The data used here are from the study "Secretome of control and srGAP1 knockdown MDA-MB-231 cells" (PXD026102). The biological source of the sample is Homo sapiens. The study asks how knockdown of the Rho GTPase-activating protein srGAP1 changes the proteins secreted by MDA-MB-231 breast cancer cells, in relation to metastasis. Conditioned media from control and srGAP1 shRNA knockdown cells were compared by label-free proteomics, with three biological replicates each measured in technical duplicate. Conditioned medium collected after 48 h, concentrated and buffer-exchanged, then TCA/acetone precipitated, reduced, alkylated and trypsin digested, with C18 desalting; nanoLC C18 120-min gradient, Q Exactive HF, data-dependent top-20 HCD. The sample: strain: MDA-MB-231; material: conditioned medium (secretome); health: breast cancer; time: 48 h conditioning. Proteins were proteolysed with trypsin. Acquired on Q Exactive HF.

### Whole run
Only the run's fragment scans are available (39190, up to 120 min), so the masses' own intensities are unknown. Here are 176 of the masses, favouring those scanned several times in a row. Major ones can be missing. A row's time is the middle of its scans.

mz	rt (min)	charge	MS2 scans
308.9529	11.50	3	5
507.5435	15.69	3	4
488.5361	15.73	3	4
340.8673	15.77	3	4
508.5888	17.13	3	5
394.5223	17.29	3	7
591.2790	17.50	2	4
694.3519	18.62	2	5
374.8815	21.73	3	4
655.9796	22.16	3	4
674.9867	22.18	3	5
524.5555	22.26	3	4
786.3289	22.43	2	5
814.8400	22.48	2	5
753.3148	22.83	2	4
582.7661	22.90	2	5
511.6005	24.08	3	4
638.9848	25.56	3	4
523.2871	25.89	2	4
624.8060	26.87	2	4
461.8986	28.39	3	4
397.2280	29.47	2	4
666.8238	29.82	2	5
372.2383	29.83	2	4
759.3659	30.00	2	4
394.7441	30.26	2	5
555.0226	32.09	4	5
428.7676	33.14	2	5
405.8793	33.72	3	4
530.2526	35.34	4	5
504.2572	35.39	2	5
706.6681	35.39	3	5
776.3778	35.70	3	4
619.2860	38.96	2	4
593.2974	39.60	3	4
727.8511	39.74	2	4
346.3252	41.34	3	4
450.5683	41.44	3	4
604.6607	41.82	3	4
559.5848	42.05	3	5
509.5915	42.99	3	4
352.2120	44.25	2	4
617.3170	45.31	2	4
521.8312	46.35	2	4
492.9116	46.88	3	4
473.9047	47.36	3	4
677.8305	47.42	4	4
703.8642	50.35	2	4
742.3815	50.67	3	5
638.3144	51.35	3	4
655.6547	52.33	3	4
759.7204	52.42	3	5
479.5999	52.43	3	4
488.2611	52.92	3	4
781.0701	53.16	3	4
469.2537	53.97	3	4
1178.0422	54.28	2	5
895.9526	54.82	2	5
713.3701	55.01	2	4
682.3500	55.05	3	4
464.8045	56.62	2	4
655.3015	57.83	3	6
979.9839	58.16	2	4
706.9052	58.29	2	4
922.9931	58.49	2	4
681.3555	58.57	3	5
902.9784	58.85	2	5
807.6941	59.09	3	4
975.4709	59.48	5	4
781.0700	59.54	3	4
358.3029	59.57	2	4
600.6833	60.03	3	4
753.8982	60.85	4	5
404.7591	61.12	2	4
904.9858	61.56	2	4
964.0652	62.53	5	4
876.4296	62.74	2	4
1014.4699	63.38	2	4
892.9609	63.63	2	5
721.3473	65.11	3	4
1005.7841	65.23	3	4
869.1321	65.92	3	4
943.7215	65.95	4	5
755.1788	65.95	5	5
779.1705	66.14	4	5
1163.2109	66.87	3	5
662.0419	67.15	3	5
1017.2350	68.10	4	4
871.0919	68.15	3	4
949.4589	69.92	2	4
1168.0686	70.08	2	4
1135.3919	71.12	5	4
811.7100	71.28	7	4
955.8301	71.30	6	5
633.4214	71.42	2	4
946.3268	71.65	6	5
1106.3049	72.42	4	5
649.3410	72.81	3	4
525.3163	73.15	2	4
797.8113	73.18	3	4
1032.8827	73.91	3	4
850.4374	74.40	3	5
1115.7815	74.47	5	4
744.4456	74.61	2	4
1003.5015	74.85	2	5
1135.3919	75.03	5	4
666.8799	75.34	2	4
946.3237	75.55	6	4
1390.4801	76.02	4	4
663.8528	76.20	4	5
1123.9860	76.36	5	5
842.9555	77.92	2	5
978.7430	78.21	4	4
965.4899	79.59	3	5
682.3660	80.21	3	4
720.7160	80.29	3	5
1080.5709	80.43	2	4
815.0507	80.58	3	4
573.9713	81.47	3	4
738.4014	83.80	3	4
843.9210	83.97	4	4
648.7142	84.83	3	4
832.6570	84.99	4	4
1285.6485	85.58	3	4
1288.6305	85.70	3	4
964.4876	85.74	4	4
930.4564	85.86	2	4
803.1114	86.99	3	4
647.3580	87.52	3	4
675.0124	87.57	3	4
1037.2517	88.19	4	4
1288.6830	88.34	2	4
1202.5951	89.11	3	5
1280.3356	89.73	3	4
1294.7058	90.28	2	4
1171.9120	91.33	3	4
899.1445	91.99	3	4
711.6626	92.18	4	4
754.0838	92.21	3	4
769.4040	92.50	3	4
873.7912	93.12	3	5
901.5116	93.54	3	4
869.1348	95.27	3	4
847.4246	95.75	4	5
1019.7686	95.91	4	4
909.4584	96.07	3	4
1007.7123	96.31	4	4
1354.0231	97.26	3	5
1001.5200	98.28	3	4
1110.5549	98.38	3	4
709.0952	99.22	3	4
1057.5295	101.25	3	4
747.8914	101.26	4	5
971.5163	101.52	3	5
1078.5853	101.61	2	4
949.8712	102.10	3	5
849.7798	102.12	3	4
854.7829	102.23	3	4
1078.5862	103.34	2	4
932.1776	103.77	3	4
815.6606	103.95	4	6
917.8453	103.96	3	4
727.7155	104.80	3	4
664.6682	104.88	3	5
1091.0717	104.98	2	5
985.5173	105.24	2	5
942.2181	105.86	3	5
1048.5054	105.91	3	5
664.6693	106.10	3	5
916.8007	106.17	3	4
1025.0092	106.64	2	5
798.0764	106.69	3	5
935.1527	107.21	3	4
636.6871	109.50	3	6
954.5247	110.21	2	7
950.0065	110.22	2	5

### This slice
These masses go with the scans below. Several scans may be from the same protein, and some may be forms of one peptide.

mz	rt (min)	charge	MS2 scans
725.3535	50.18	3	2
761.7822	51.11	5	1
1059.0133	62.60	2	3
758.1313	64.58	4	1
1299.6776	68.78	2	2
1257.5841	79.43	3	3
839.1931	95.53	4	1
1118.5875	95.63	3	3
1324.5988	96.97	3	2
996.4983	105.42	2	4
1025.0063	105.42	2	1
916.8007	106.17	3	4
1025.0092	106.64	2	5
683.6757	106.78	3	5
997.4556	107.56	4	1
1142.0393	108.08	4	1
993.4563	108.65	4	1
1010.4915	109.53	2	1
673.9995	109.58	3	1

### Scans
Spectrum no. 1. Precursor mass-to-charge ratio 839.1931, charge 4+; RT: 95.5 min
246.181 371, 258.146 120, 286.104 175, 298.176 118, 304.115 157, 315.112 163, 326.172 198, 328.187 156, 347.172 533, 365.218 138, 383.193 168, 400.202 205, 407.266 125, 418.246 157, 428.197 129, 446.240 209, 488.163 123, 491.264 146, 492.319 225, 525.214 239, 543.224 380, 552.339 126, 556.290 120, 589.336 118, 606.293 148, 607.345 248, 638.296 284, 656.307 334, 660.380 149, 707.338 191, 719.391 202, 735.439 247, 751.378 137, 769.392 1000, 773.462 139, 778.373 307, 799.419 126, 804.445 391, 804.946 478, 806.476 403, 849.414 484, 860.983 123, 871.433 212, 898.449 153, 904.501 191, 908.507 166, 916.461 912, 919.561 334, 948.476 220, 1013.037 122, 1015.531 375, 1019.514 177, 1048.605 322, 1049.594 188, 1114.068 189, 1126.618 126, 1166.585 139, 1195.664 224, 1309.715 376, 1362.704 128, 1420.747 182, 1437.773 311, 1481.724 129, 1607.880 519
Top hit: C[Carbamidomethyl]GPIDLLFVLDSSESIGLQNFEIAKDFVVK 99%
Marked peaks:
b7: 769.392
b8: 916.461
y14: 1607.880
y14^2 isotope: 804.946
y7: 806.476
y14^2: 804.445
b5: 543.224
y11: 1309.715
b9: 1015.531
y2: 246.181
b6: 656.307
y8: 919.561
y9: 1048.605
y12: 1437.773
b6-18: 638.296
y5: 607.345
y6: 735.439
b5-18: 525.214
y4: 492.319
y10: 1195.664
a4: 400.202
y12^2: 719.391
internal PID: 326.172
y16^2: 904.501
y12-17: 1420.747
internal SSE-18: 286.104
internal GPID: 383.193
b3: 315.112
internal SSE: 304.115
internal VLD: 328.187
b8-18: 898.449
b7-18: 751.378
b4: 428.197
internal PIDLL: 552.339
y15^2: 860.983
internal SIG: 258.146
y5-18: 589.336

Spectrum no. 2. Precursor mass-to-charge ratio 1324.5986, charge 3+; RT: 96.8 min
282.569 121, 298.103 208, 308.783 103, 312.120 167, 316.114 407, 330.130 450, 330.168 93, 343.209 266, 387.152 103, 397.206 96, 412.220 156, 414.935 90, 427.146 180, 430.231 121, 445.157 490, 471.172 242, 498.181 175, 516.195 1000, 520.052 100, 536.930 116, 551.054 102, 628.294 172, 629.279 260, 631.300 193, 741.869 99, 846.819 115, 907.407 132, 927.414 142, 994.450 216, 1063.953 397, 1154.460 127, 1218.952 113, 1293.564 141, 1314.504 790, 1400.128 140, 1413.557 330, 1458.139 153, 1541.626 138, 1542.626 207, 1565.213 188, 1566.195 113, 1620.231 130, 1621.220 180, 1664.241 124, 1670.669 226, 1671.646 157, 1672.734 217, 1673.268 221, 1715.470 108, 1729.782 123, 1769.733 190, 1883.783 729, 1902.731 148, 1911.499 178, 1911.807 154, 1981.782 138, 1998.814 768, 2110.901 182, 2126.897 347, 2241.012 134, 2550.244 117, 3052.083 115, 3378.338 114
Top hit: DAEEAISQTIDTIVDMIKN[Deamidated]NVEQVC[Carbamidomethyl]C[Carbamidomethyl]SFEC[Carbamidomethyl]QPAR 65%; DAEEAISQTIDTIVDMIKNN[Deamidated]VEQVC[Carbamidomethyl]C[Carbamidomethyl]SFEC[Carbamidomethyl]QPAR 35%
Marked peaks, taking the likeliest candidate:
b5: 516.195
y10: 1314.504
y16: 1998.814
y15: 1883.783
b4: 445.157
internal AEE: 330.130
b3: 316.114
y17^2: 1063.953
y17: 2126.897
y11: 1413.557
y3: 343.209
b6: 629.279
y13: 1670.669
y8: 994.450
b3-18: 298.103
y12 isotope: 1542.626
y5: 631.300
y14: 1769.733
b4-18: 427.146
b5-18: 498.181
internal AEE-18: 312.120
b9-18: 927.414
y23^2: 1400.128
y16-17: 1981.782
y12: 1541.626
y7: 907.407
y27-17^2: 1620.231
y9: 1154.460
internal ISQT: 430.231
internal TID: 330.168

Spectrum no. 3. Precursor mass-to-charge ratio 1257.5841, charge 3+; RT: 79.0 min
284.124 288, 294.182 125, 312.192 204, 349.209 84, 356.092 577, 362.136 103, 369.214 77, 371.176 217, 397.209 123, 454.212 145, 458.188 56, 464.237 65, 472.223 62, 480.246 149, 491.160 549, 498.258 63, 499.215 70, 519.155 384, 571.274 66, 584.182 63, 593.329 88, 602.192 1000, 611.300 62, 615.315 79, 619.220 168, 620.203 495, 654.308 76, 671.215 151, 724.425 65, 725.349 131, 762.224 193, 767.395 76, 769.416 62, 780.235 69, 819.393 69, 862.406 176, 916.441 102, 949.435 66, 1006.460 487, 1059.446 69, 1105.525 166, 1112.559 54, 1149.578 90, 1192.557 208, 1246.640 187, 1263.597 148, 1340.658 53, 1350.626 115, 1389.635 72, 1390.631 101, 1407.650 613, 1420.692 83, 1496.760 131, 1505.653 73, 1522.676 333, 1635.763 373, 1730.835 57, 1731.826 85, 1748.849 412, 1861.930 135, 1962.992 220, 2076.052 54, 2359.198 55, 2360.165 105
Top hit: not identified

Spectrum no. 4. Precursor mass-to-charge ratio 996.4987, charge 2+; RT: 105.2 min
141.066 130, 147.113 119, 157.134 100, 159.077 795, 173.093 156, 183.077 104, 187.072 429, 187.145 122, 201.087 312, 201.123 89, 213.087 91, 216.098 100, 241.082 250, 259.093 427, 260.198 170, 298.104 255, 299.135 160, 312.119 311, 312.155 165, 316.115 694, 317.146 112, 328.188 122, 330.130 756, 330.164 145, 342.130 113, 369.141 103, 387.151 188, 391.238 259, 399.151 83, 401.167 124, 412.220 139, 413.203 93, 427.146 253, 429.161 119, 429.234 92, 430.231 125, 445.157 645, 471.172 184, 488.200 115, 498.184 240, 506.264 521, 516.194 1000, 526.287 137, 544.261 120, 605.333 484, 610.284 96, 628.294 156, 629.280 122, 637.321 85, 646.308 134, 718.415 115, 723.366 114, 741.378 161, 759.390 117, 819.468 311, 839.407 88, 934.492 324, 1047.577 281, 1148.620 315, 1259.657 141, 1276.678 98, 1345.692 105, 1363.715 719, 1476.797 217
Top hit: DAEEAISQTIDTIVDMIK 99%
Marked peaks:
b5: 516.194
a2: 159.077
internal AEE: 330.130
y12: 1363.715
b3: 316.115
b4: 445.157
y4: 506.264
y5: 605.333
b2: 187.072
internal EE: 259.093
y8: 934.492
y10: 1148.620
internal AE: 201.087
internal AEE-18: 312.119
y7: 819.468
y9: 1047.577
y3: 391.238
b3-18: 298.104
b4-18: 427.146
internal EE-18: 241.082
b5-18: 498.184
y13: 1476.797
y2: 260.198
internal TID-18: 312.155
internal SQT-18: 299.135
internal AE-28: 173.093
internal TID: 330.164
y11-17: 1259.657
internal ISQT: 430.231
internal AEEA: 401.167
b6: 629.280
internal IVD: 328.188
y1: 147.113
a5: 488.200
y6: 718.415
internal SQT: 317.146
internal AE-18: 183.077
internal SQ: 216.098
y11: 1276.678
internal DTIV: 429.234
internal IS: 201.123

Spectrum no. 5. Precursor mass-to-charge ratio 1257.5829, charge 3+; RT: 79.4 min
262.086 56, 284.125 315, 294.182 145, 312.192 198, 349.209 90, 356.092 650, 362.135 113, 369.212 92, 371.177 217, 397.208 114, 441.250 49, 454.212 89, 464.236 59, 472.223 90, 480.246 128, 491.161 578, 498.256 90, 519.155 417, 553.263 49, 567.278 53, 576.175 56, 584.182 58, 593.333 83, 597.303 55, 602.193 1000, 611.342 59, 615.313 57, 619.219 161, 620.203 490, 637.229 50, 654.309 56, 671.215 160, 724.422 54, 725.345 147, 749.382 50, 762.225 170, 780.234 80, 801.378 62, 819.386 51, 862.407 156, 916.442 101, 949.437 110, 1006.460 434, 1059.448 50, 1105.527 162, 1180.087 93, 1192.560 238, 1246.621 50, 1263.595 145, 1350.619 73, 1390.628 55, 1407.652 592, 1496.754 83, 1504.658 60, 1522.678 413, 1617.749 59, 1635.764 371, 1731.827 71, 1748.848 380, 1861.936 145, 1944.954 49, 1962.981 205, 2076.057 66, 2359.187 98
Top hit: C[Pyro-carbamidomethyl]PDYTC[Carbamidomethyl]PITFSSPADITILLDGSASVGSHNFDTTK 70%
Marked peaks:
b5-18: 602.193
b3: 356.092
y14: 1407.652
a4: 491.161
b5: 620.203
y9: 1006.460
b4: 519.155
y15: 1522.678
y17: 1748.848
y16: 1635.764
internal PAD: 284.125
y11: 1192.560
internal C[Carbamidomethyl]PI: 371.177
y19: 1962.981
internal PIT: 312.192
b6-18: 762.225
y10: 1105.527
y7: 862.407
y6: 725.345
y18: 1861.936
internal PIT-18: 294.182
y12: 1263.595
internal PADI: 397.208
y8: 949.437
y23: 2359.187
y23^2: 1180.087
internal TC[Carbamidomethyl]PI: 472.223
y3: 349.209
internal PADIT: 498.256
b6: 780.234
y13: 1350.619
y17-17: 1731.827
y20: 2076.057
y15-18: 1504.658
y16-18: 1617.749
internal PADITI: 611.342
y4: 464.236
internal TC[Carbamidomethyl]: 262.086
y14-17: 1390.628
internal PDYTC[Carbamidomethyl]: 637.229
y10^2: 553.263
y19-18: 1944.954

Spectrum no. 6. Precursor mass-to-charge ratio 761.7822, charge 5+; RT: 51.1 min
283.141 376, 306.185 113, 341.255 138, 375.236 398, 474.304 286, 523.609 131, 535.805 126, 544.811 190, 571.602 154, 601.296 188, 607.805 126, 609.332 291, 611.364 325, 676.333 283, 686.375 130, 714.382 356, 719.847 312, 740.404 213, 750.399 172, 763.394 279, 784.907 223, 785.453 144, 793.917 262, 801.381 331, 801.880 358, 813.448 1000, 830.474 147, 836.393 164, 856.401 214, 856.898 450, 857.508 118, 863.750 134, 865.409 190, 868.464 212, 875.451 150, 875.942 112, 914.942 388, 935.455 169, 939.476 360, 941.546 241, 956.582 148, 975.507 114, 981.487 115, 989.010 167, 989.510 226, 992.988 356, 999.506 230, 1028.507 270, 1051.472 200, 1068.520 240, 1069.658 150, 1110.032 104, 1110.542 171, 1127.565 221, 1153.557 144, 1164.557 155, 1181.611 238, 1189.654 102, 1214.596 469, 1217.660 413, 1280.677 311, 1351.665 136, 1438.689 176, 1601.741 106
Top hit: LSRDELVKFEPGQSYAGVVQYSHSQMQEHVSLR 99%
Marked peaks:
b7: 813.448
y10: 1214.596
y14-17^2: 856.898
b10: 1217.660
y3: 375.236
y15^2: 914.942
internal PGQ: 283.141
b17^2: 939.476
y13^2 isotope: 801.880
y17^2: 992.988
b6: 714.382
y13^2: 801.381
y5: 611.364
y12^2: 719.847
b10^2: 609.332
y4: 474.304
y11^2: 676.333
y18^2: 1028.507
b14^2: 793.917
b8: 941.546
y8: 999.506
b18^2 isotope: 989.510
b14-18^2: 784.907
y9: 1127.565
y14-18^2: 856.401
y6: 740.404
y7: 868.464
y14^2: 865.409
b9^2: 544.811
b5: 601.296
y12: 1438.689
b13^2: 750.399
y9-17: 1110.542
b18^2: 989.010
b15^2: 875.451
y20^2: 1153.557
a7: 785.453
internal LVK: 341.255
y11: 1351.665
b12^2: 686.375
b9-18^2: 535.805
y10^2: 607.805
y8-18: 981.487
y5^2: 306.185
y13: 1601.741
y19^2: 1110.032
a10: 1189.654

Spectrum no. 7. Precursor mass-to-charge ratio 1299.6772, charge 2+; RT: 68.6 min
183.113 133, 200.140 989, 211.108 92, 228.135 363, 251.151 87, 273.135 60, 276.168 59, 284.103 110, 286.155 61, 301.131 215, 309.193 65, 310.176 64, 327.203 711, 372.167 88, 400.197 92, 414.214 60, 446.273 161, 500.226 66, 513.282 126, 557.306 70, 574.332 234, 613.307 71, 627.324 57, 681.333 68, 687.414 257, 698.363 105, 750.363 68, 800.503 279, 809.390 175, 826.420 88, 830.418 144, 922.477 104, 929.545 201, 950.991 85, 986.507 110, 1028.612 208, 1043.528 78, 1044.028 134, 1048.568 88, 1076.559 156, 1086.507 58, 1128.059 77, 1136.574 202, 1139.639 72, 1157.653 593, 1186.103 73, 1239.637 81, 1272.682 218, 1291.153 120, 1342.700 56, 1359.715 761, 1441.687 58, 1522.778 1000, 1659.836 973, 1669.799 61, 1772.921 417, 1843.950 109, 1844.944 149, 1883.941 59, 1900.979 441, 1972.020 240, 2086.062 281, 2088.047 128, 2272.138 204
Top hit: NLVWNAGALHYSDEVEIIQGLTR 99%
Marked peaks:
y13: 1522.778
a2: 200.140
y14: 1659.836
y12: 1359.715
b3: 327.203
y10: 1157.653
y17: 1900.979
y15: 1772.921
b2: 228.135
y19: 2086.062
y7: 800.503
y6: 687.414
y18: 1972.020
y5: 574.332
y11: 1272.682
internal WN: 301.131
y9: 1028.612
y20: 2272.138
y20^2: 1136.574
y8: 929.545
b8-17: 809.390
y4: 446.273
b10: 1076.559
y16 isotope: 1844.944
y14^2: 830.418
y19^2 isotope: 1044.028
b4: 513.282
prec-17^2: 1291.153
y18^2: 986.507
y16: 1843.950
b6: 698.363
y16^2: 922.477
b2-17: 211.108
internal VWN: 400.197
a10: 1048.568
b8: 826.420
internal WNA: 372.167
internal LH: 251.151
y17^2: 950.991
b11: 1239.637
y19^2: 1043.528
y20-17^2: 1128.059
y21^2: 1186.103
y10-18: 1139.639
y5-17: 557.306
b6-17: 681.333
b3-18: 309.193
b3-17: 310.176
internal VW: 286.155
b15: 1669.799
internal LHY: 414.214
internal WN-28: 273.135
y2: 276.168
y17-17: 1883.941
b13: 1441.687
b5: 627.324
y12-17: 1342.700

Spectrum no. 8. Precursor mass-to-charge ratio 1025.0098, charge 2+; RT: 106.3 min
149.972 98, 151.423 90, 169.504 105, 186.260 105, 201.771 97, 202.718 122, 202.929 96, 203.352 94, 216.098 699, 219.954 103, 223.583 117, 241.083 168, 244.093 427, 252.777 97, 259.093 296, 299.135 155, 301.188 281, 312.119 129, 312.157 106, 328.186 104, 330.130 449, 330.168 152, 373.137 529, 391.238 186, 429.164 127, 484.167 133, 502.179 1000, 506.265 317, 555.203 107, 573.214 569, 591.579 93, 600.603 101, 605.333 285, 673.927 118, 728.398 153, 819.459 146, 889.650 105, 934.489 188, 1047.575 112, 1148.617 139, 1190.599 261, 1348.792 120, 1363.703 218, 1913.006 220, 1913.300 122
Against scan 4, the neutral mass is about 57.02 Da heavier. Shared peaks include that scan's y3, y4, y5, y7, y8, y9, y10 and y12. Shifted by that mass: that scan's b2 to 244.093, b3 to 373.137, b4 to 502.179, b5 to 573.214.
Top hit: [Carbamidomethyl]-DAEEAISQTIDTIVDMIK 65%; D[Carbamidomethyl]AEEAISQTIDTIVDMIK 5%
Marked peaks, taking the likeliest candidate:
b4: 502.179
a2: 216.098
b5: 573.214
b3: 373.137
internal AEE: 330.130
b2: 244.093
y4: 506.265
internal EE: 259.093
y5: 605.333
y12: 1363.703
y8: 934.489
y3: 391.238
internal EE-18: 241.083
internal TID: 330.168
y7: 819.459
y10: 1148.617
b4-18: 484.167
internal AEE-18: 312.119
y9: 1047.575
b5-18: 555.203
internal TID-18: 312.157
internal IVD: 328.186

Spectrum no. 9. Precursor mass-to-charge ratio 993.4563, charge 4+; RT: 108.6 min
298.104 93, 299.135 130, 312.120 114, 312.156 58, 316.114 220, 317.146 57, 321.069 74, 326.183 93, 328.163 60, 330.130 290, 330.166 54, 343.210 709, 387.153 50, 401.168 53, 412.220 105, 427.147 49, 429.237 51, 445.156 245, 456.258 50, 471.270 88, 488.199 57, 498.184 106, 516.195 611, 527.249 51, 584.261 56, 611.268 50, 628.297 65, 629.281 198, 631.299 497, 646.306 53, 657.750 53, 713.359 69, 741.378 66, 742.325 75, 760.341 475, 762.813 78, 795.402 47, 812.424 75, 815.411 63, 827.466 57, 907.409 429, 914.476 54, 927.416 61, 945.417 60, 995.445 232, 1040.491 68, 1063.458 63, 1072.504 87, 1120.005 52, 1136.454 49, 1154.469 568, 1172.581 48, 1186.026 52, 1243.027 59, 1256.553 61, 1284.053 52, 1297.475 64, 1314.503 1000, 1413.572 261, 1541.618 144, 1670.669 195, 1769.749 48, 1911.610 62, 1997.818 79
Compared with scan 4, the neutral mass is about 1978.81 Da heavier. The peaks in common include that scan's b3, b4, b5 and b6.
Top hit: DAEEAISQTIDTIVDMIKNNVEQVC[Carbamidomethyl]C[Carbamidomethyl]SFEC[Carbamidomethyl]QPAR 99%
Marked peaks:
y10: 1314.503
y3: 343.210
b5: 516.195
y9: 1154.469
y5: 631.299
y6: 760.341
y7: 907.409
internal AEE: 330.130
y11: 1413.572
b4: 445.156
b3: 316.114
b6: 629.281
y13: 1670.669
y12: 1541.618
internal SQT-18: 299.135
internal AEE-18: 312.120
b5-18: 498.184
b3-18: 298.104
y3-17: 326.183
y4: 471.270
y16: 1997.818
y12-17^2: 762.813
y6-18: 742.325
internal C[Carbamidomethyl]C[Carbamidomethyl]: 321.069
b10-18: 1040.491
y10-17: 1297.475
y17^2: 1063.458
b9-18: 927.416
b12-18: 1256.553
internal NNV: 328.163
b9: 945.417
y20^2: 1243.027
internal TID-18: 312.156
internal SQT: 317.146
a5: 488.199
internal TID: 330.166
y10^2: 657.750
internal AEEA: 401.168
y21-17^2: 1284.053
y18^2: 1120.005
internal DTIV: 429.237
b6-18: 611.268
internal KNNV: 456.258
b4-18: 427.147
y9-18: 1136.454
y14: 1769.749

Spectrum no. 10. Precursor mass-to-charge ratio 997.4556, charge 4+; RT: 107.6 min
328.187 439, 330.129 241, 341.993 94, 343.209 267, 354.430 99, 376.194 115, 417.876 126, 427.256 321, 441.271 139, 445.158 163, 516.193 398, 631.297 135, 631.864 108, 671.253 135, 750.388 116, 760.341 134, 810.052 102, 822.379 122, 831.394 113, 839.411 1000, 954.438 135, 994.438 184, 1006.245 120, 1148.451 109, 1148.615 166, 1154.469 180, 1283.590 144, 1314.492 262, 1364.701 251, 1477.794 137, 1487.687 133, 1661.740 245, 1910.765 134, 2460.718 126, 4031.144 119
Compared with scan 9, this peptide measures about 16.00 Da heavier. Recurring here: scan 9's b4, b5, y3, y5, y6, y9 and y10.
Top hit: DAEEAISQTIDTIVDM[Oxidation]IKNNVEQVC[Carbamidomethyl]C[Carbamidomethyl]SFEC[Carbamidomethyl]QPAR 60%
Marked peaks:
internal IVD: 328.187
b5: 516.193
y3: 343.209
y10: 1314.492
internal AEE: 330.129
y8: 994.438
y9: 1154.469
b4: 445.158
y5: 631.297
y6: 760.341

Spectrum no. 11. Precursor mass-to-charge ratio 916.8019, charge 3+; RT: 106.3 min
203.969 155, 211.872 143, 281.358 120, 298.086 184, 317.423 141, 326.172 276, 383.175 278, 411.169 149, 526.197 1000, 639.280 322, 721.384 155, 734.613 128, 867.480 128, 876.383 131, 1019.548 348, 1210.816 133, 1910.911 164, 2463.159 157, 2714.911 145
Top hit: C[Pyro-carbamidomethyl]GPIDLLFVLDSSESIGLQNFEIAK 40%
Marked peaks:
b5: 526.197
y9: 1019.548
b6: 639.280
a4: 383.175
internal PID: 326.172
b3: 298.086
y6: 721.384
b4: 411.169

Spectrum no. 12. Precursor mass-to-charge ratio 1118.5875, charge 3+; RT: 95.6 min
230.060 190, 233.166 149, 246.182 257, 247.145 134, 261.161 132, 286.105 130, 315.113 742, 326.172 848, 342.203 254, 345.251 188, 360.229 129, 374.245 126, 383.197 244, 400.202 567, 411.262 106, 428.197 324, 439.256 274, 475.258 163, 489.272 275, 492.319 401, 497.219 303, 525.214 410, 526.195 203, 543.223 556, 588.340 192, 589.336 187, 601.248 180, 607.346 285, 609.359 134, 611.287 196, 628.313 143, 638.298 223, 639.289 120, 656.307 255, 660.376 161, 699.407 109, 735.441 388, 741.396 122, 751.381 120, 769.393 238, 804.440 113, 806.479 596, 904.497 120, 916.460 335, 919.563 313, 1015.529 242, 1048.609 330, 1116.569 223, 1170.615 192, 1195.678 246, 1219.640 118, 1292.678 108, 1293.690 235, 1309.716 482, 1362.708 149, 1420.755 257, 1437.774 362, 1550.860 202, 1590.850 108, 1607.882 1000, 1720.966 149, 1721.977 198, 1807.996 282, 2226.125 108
Same neutral mass as scan 1, in a different charge state and at about the same time. Shared peaks include scan 1's y8, y9, y10, y11, y12, y14, y14^2 and y16^2.
Top hit: C[Carbamidomethyl]GPIDLLFVLDSSESIGLQNFEIAKDFVVK 99%
Marked peaks:
y14: 1607.882
internal PID: 326.172
b3: 315.113
y7: 806.479
a4: 400.202
b5: 543.223
y11: 1309.716
b5-18: 525.214
y4: 492.319
y6: 735.441
y12: 1437.774
b8: 916.460
y9: 1048.609
b4: 428.197
y8: 919.563
y5: 607.346
y16: 1807.996
internal DLLF: 489.272
internal PIDL: 439.256
y2: 246.182
y12-17: 1420.755
b6: 656.307
internal IDL: 342.203
y10: 1195.678
b9: 1015.529
b7: 769.393
b6-18: 638.298
y13: 1550.860
y15 isotope: 1721.977
y3: 345.251
y5-18: 589.336
internal FVLD: 475.258
y15: 1720.966
internal LF-28: 233.166
a6: 628.313
internal FV: 247.145
internal LF: 261.161
internal LFV: 360.229
internal LLF: 374.245
a7: 741.396
b7-18: 751.381
y16^2: 904.497
y22^2: 1219.640
y14^2: 804.440
internal PIDLLF: 699.407
y14-17: 1590.850
y20: 2226.125

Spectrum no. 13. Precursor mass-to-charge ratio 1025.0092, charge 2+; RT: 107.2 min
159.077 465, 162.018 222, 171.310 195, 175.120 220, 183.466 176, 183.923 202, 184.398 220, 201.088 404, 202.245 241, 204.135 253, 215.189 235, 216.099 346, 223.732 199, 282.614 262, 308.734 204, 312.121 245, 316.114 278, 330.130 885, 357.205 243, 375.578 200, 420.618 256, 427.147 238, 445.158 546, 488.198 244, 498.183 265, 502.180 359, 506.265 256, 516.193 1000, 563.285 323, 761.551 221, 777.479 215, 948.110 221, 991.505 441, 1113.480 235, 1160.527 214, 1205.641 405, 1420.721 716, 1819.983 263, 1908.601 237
Top hit: DAEEAISQTIDTIVDM[Carbamidomethyl]IK 10%; DAEEAISQTIDTIVDMIK[Carbamidomethyl] 10%; DAEEAISQTIDTIVD[Carbamidomethyl]MIK 10%; DAEEAISQTID[Carbamidomethyl]TIVDMIK 5%
Marked peaks, taking the likeliest candidate:
b5: 516.193
internal AEE: 330.130
y12: 1420.721
b4: 445.158
a2: 159.077
y8: 991.505
y10: 1205.641
y4: 563.285
b3: 316.114
b5-18: 498.183
internal AEE-18: 312.121
a5: 488.198
b4-18: 427.147

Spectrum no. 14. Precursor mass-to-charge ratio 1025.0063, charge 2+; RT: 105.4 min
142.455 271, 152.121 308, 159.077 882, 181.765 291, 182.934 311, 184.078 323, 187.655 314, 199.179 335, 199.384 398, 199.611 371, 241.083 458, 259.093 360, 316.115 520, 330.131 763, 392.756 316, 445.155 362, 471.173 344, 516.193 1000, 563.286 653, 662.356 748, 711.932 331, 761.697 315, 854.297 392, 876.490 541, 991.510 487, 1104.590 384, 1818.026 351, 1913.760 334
Top hit: DAEEAISQTIDTIVDM[Carbamidomethyl]IK 20%; DAEEAISQTIDTIVD[Carbamidomethyl]MIK 20%
Marked peaks, taking the likeliest candidate:
b5: 516.193
a2: 159.077
internal AEE: 330.131
y5: 662.356
y4: 563.286
y7: 876.490
b3: 316.115
y8: 991.510
internal EE-18: 241.083
y9: 1104.590
b4: 445.155
internal EE: 259.093

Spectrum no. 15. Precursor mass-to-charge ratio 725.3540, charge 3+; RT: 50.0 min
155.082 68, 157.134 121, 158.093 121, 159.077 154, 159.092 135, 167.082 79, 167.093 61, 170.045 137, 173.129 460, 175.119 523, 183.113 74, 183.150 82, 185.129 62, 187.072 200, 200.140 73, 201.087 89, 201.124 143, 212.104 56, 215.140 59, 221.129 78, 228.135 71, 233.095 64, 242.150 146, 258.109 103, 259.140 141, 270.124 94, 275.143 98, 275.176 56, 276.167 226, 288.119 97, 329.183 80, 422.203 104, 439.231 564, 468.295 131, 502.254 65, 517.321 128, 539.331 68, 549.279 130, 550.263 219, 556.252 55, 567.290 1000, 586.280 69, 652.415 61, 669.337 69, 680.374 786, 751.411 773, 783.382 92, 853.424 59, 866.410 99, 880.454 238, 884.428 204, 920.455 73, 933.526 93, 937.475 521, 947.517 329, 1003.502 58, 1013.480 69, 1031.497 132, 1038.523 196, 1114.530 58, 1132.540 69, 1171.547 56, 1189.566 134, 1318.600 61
Top hit: SLQWM[Carbamidomethyl]AGGTFTGEALQYTR 70%
Marked peaks:
y4: 567.290
y5: 680.374
y6: 751.411
y3: 439.231
y1: 175.119
y8: 937.475
a2: 173.129
y7: 880.454
y2: 276.167
y4-17: 550.263
internal GE: 187.072
y9: 1038.523
internal GT: 159.077
internal LQ: 242.150
b2: 201.124
y2-17: 259.140
imm(W): 159.092
y4-18: 549.279
internal AL-28: 157.134
y1-17: 158.093
y3-17: 422.203
internal GEA: 258.109
y4-18^2: 275.143
internal TGE: 288.119
internal EA: 201.087
b3: 329.183
b2-18: 183.113
y8-17: 920.455
internal AL: 185.129

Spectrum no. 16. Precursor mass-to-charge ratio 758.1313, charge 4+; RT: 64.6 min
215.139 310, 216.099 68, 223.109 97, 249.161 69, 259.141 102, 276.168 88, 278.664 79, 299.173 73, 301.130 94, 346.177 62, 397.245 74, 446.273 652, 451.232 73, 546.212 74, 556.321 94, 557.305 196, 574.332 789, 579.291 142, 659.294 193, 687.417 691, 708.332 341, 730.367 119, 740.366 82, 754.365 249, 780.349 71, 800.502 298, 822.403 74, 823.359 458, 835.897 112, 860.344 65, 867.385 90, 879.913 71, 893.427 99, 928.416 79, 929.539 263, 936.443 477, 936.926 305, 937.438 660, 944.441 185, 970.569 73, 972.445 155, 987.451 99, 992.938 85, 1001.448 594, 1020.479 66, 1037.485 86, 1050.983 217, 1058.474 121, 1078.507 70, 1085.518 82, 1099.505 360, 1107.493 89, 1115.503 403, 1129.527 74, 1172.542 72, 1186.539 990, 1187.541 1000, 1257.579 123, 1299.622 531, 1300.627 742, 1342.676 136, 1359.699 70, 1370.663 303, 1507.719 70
Relative to scan 7, this peptide measures about 431.16 Da heavier. Recurring here: scan 7's y2, y4, y5, y6, y7 and y8. Moved by the same mass: that scan's b2 to 659.294 (b5 here), b4 to 944.441 (b7 here), b5 to 1058.474 (b8 here), b6 to 1129.527 (b9 here), b8 to 1257.579 (b11 here).
Top hit: C[Carbamidomethyl]DRNLVWNAGALHYSDEVEIIQGLTR 99%
Marked peaks:
b10 isotope: 1187.541
b10: 1186.539
y5: 574.332
y6: 687.417
y4: 446.273
b17^2: 1001.448
b19^2: 1115.503
internal LT: 215.139
b16^2: 936.926
b12: 1370.663
y7: 800.502
y8: 929.539
b13^2: 754.365
b18^2: 1050.983
y5-17: 557.305
b5: 659.294
b7: 944.441
y12-17: 1342.676
b11: 1257.579
b8: 1058.474
b14^2: 835.897
y2-17: 259.141
internal WN: 301.130
y5-18: 556.321
y2: 276.168
b17-17^2: 992.938
y5-18^2: 278.664
b16-17^2: 928.416
b9: 1129.527
b4: 546.212
internal IQG: 299.173
b13: 1507.719

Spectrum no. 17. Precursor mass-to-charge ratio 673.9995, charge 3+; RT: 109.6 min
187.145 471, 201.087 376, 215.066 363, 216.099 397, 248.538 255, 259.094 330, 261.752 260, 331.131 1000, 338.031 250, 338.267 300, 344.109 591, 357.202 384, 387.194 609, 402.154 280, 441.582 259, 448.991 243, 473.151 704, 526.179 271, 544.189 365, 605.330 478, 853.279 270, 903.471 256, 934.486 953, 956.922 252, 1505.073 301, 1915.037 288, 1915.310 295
Top hit: [Formyl]-DAEEAISQTIDTIVDMIK 40%
Marked peaks:
y8: 934.486
b4: 473.151
b3: 344.109
y5: 605.330
b5: 544.189
b2: 215.066
b5-18: 526.179
y16^2: 903.471

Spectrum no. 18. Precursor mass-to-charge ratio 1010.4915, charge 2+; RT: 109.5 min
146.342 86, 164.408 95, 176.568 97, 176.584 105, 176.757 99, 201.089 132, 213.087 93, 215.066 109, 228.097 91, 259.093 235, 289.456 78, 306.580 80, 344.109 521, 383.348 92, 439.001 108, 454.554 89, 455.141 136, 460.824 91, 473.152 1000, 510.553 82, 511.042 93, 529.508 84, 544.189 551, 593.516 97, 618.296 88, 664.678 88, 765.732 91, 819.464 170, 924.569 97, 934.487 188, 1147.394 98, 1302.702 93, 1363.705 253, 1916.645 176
Top hit: [Formyl]-DAEEAISQTIDTIVDMIK 40%
Marked peaks:
b4: 473.152
b5: 544.189
b3: 344.109
y12: 1363.705
internal EE: 259.093
y8: 934.487
y7: 819.464
b4-18: 455.141
internal AE: 201.089
b2: 215.066

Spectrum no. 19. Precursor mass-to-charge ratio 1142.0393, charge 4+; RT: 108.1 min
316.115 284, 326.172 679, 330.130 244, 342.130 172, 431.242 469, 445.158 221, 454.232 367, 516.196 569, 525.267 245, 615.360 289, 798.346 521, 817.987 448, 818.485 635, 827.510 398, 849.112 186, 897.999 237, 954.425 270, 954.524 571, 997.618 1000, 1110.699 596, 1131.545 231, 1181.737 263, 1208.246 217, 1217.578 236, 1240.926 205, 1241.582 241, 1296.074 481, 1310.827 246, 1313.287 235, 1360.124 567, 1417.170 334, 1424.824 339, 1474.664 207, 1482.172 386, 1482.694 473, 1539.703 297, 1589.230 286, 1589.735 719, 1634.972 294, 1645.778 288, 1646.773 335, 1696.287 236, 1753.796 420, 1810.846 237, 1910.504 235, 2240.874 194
Top hit: DAEEAISQTIDTIVDMIKNNVEQVC[Carbamidomethyl]C[Carbamidomethyl]SFEC[Carbamidomethyl]QPARGPP[Oxidation]GLR via the M+1 peak 80%; DAEEAISQTIDTIVDMIKNNVEQVC[Carbamidomethyl]C[Carbamidomethyl]SFEC[Carbamidomethyl]QPARGP[Oxidation]PGLR via the M+1 peak 5%; DAEEAISQTIDTIVDMIKNNVEQVC[Carbamidomethyl]C[Carbamidomethyl]SFEC[Carbamidomethyl]QP[Oxidation]ARGPPGLR via the M+1 peak 5%
Marked peaks, taking the likeliest candidate:
y27^2 isotope: 1589.735
b5: 516.196
y23^2: 1360.124
y22^2: 1296.074
y30^2: 1753.796
y25^2: 1482.172
y26^2: 1539.703
y28^2: 1645.778
y27^2: 1589.230
b3: 316.115
y16^2: 954.425
internal AEE: 330.130
y29^2: 1696.287
b4: 445.158
y32^3: 1240.926

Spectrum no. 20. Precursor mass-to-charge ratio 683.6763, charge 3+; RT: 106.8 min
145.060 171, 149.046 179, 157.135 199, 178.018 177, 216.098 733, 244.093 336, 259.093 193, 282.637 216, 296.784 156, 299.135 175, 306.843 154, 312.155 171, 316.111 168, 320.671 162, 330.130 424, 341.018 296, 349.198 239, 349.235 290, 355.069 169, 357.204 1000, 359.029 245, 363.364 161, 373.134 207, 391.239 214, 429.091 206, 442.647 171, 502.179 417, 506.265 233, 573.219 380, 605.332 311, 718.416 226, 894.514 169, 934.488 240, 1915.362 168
Against scan 4, this peptide measures about 57.02 Da heavier. The peaks in common include scan 4's y3, y4, y5, y6 and y8. Shifted by that mass: scan 4's b2 to 244.093, b3 to 373.134, b4 to 502.179, b5 to 573.219.
Top hit: [Carbamidomethyl]-DAEEAISQTIDTIVDMIK 70%
Marked peaks:
a2: 216.098
internal AEE: 330.130
b4: 502.179
b5: 573.219
b2: 244.093
y5: 605.332
y8: 934.488
y4: 506.265
y6: 718.416
y3: 391.239
b3: 373.134
a1: 145.060

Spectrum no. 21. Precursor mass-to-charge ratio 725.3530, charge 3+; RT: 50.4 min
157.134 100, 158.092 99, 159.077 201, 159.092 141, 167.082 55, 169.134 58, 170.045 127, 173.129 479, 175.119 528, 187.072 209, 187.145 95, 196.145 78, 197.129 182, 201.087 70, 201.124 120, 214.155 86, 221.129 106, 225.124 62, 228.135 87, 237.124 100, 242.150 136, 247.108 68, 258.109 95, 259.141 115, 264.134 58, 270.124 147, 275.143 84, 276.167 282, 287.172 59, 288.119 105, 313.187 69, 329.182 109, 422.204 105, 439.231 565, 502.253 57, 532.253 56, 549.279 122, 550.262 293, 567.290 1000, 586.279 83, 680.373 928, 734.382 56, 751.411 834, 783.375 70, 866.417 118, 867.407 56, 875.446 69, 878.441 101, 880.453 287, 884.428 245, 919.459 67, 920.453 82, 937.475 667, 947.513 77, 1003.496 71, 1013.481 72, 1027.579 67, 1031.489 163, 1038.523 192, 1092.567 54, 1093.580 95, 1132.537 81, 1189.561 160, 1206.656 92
Top hit: none found

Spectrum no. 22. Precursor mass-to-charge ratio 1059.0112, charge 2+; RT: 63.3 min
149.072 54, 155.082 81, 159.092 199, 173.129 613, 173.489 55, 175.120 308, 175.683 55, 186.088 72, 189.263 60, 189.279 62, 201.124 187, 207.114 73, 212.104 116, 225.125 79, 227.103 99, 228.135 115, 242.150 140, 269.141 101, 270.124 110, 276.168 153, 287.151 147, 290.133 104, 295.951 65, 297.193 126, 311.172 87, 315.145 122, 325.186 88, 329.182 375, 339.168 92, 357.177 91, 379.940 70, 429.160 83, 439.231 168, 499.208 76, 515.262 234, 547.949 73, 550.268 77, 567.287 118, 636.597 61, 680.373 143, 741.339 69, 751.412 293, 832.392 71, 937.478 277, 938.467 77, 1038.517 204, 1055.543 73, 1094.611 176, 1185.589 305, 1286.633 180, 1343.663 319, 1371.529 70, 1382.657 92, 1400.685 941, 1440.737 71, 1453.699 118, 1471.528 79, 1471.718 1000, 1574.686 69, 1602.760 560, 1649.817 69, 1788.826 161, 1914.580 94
Top hit: SLQWMAGGTFTGEALQYTR 99%
Marked peaks:
y14: 1471.718
y13: 1400.685
a2: 173.129
y15: 1602.760
b3: 329.182
y12: 1343.663
y1: 175.120
y10: 1185.589
y6: 751.412
y8: 937.478
b4: 515.262
y9: 1038.517
imm(W): 159.092
b2: 201.124
y11: 1286.633
y3: 439.231
y16: 1788.826
y2: 276.168
internal QW-28: 287.151
y5: 680.373
internal LQ: 242.150
internal QW: 315.145
y4: 567.287
y14-18: 1453.699
y13-18: 1382.657
b3-18: 311.172
y4-17: 550.268
internal AGG: 186.088

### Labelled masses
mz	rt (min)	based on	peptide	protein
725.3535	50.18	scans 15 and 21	SLQWM[Carbamidomethyl]AGGTFTGEALQYTR (uncertain)	COL6A1, if the peptide is right
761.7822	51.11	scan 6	LSRDELVKFEPGQSYAGVVQYSHSQMQEHVSLR	COL6A1
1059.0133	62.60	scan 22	SLQWMAGGTFTGEALQYTR	COL6A1
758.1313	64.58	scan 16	C[Carbamidomethyl]DRNLVWNAGALHYSDEVEIIQGLTR	COL6A1
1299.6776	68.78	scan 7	NLVWNAGALHYSDEVEIIQGLTR	COL6A1
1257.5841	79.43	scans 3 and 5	C[Pyro-carbamidomethyl]PDYTC[Carbamidomethyl]PITFSSPADITILLDGSASVGSHNFDTTK (uncertain)	COL6A1, if the peptide is right
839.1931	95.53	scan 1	C[Carbamidomethyl]GPIDLLFVLDSSESIGLQNFEIAKDFVVK	COL6A1
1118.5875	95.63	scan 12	C[Carbamidomethyl]GPIDLLFVLDSSESIGLQNFEIAKDFVVK	COL6A1
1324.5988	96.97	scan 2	DAEEAISQTIDTIVDMIKN[Deamidated]NVEQVC[Carbamidomethyl]C[Carbamidomethyl]SFEC[Carbamidomethyl]QPAR (site uncertain)	COL6A1
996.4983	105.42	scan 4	DAEEAISQTIDTIVDMIK	COL6A1
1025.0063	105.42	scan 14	DAEEAISQTIDTIVDM[Carbamidomethyl]IK (only a guess)	COL6A1, if the peptide is right
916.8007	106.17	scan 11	C[Pyro-carbamidomethyl]GPIDLLFVLDSSESIGLQNFEIAK (only a guess)	COL6A1, if the peptide is right
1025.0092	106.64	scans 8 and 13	[Carbamidomethyl]-DAEEAISQTIDTIVDMIK (uncertain)	COL6A1, if the peptide is right
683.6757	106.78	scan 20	[Carbamidomethyl]-DAEEAISQTIDTIVDMIK (uncertain)	COL6A1, if the peptide is right
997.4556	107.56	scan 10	DAEEAISQTIDTIVDM[Oxidation]IKNNVEQVC[Carbamidomethyl]C[Carbamidomethyl]SFEC[Carbamidomethyl]QPAR (uncertain)	COL6A1, if the peptide is right
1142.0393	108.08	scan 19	DAEEAISQTIDTIVDMIKNNVEQVC[Carbamidomethyl]C[Carbamidomethyl]SFEC[Carbamidomethyl]QPARGPP[Oxidation]GLR via the M+1 peak (site uncertain)	COL6A1
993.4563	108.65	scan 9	DAEEAISQTIDTIVDMIKNNVEQVC[Carbamidomethyl]C[Carbamidomethyl]SFEC[Carbamidomethyl]QPAR	COL6A1
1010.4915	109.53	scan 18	[Formyl]-DAEEAISQTIDTIVDMIK (only a guess)	COL6A1, if the peptide is right
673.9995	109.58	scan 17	[Formyl]-DAEEAISQTIDTIVDMIK (only a guess)	COL6A1, if the peptide is right

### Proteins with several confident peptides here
- Scans 1, 2, 4, 6, 7, 9, 12, 16, 19 and 22: 8 peptides of Collagen alpha-1(VI) chain (COL6A1, P12109). These scans cover residues 80-105, 223-262, 611-640, 645-677 and 693-711 of its 1028 residues. Scans 5, 8, 10, 11, 13, 14, 15, 17, 18 and 20 may belong here too.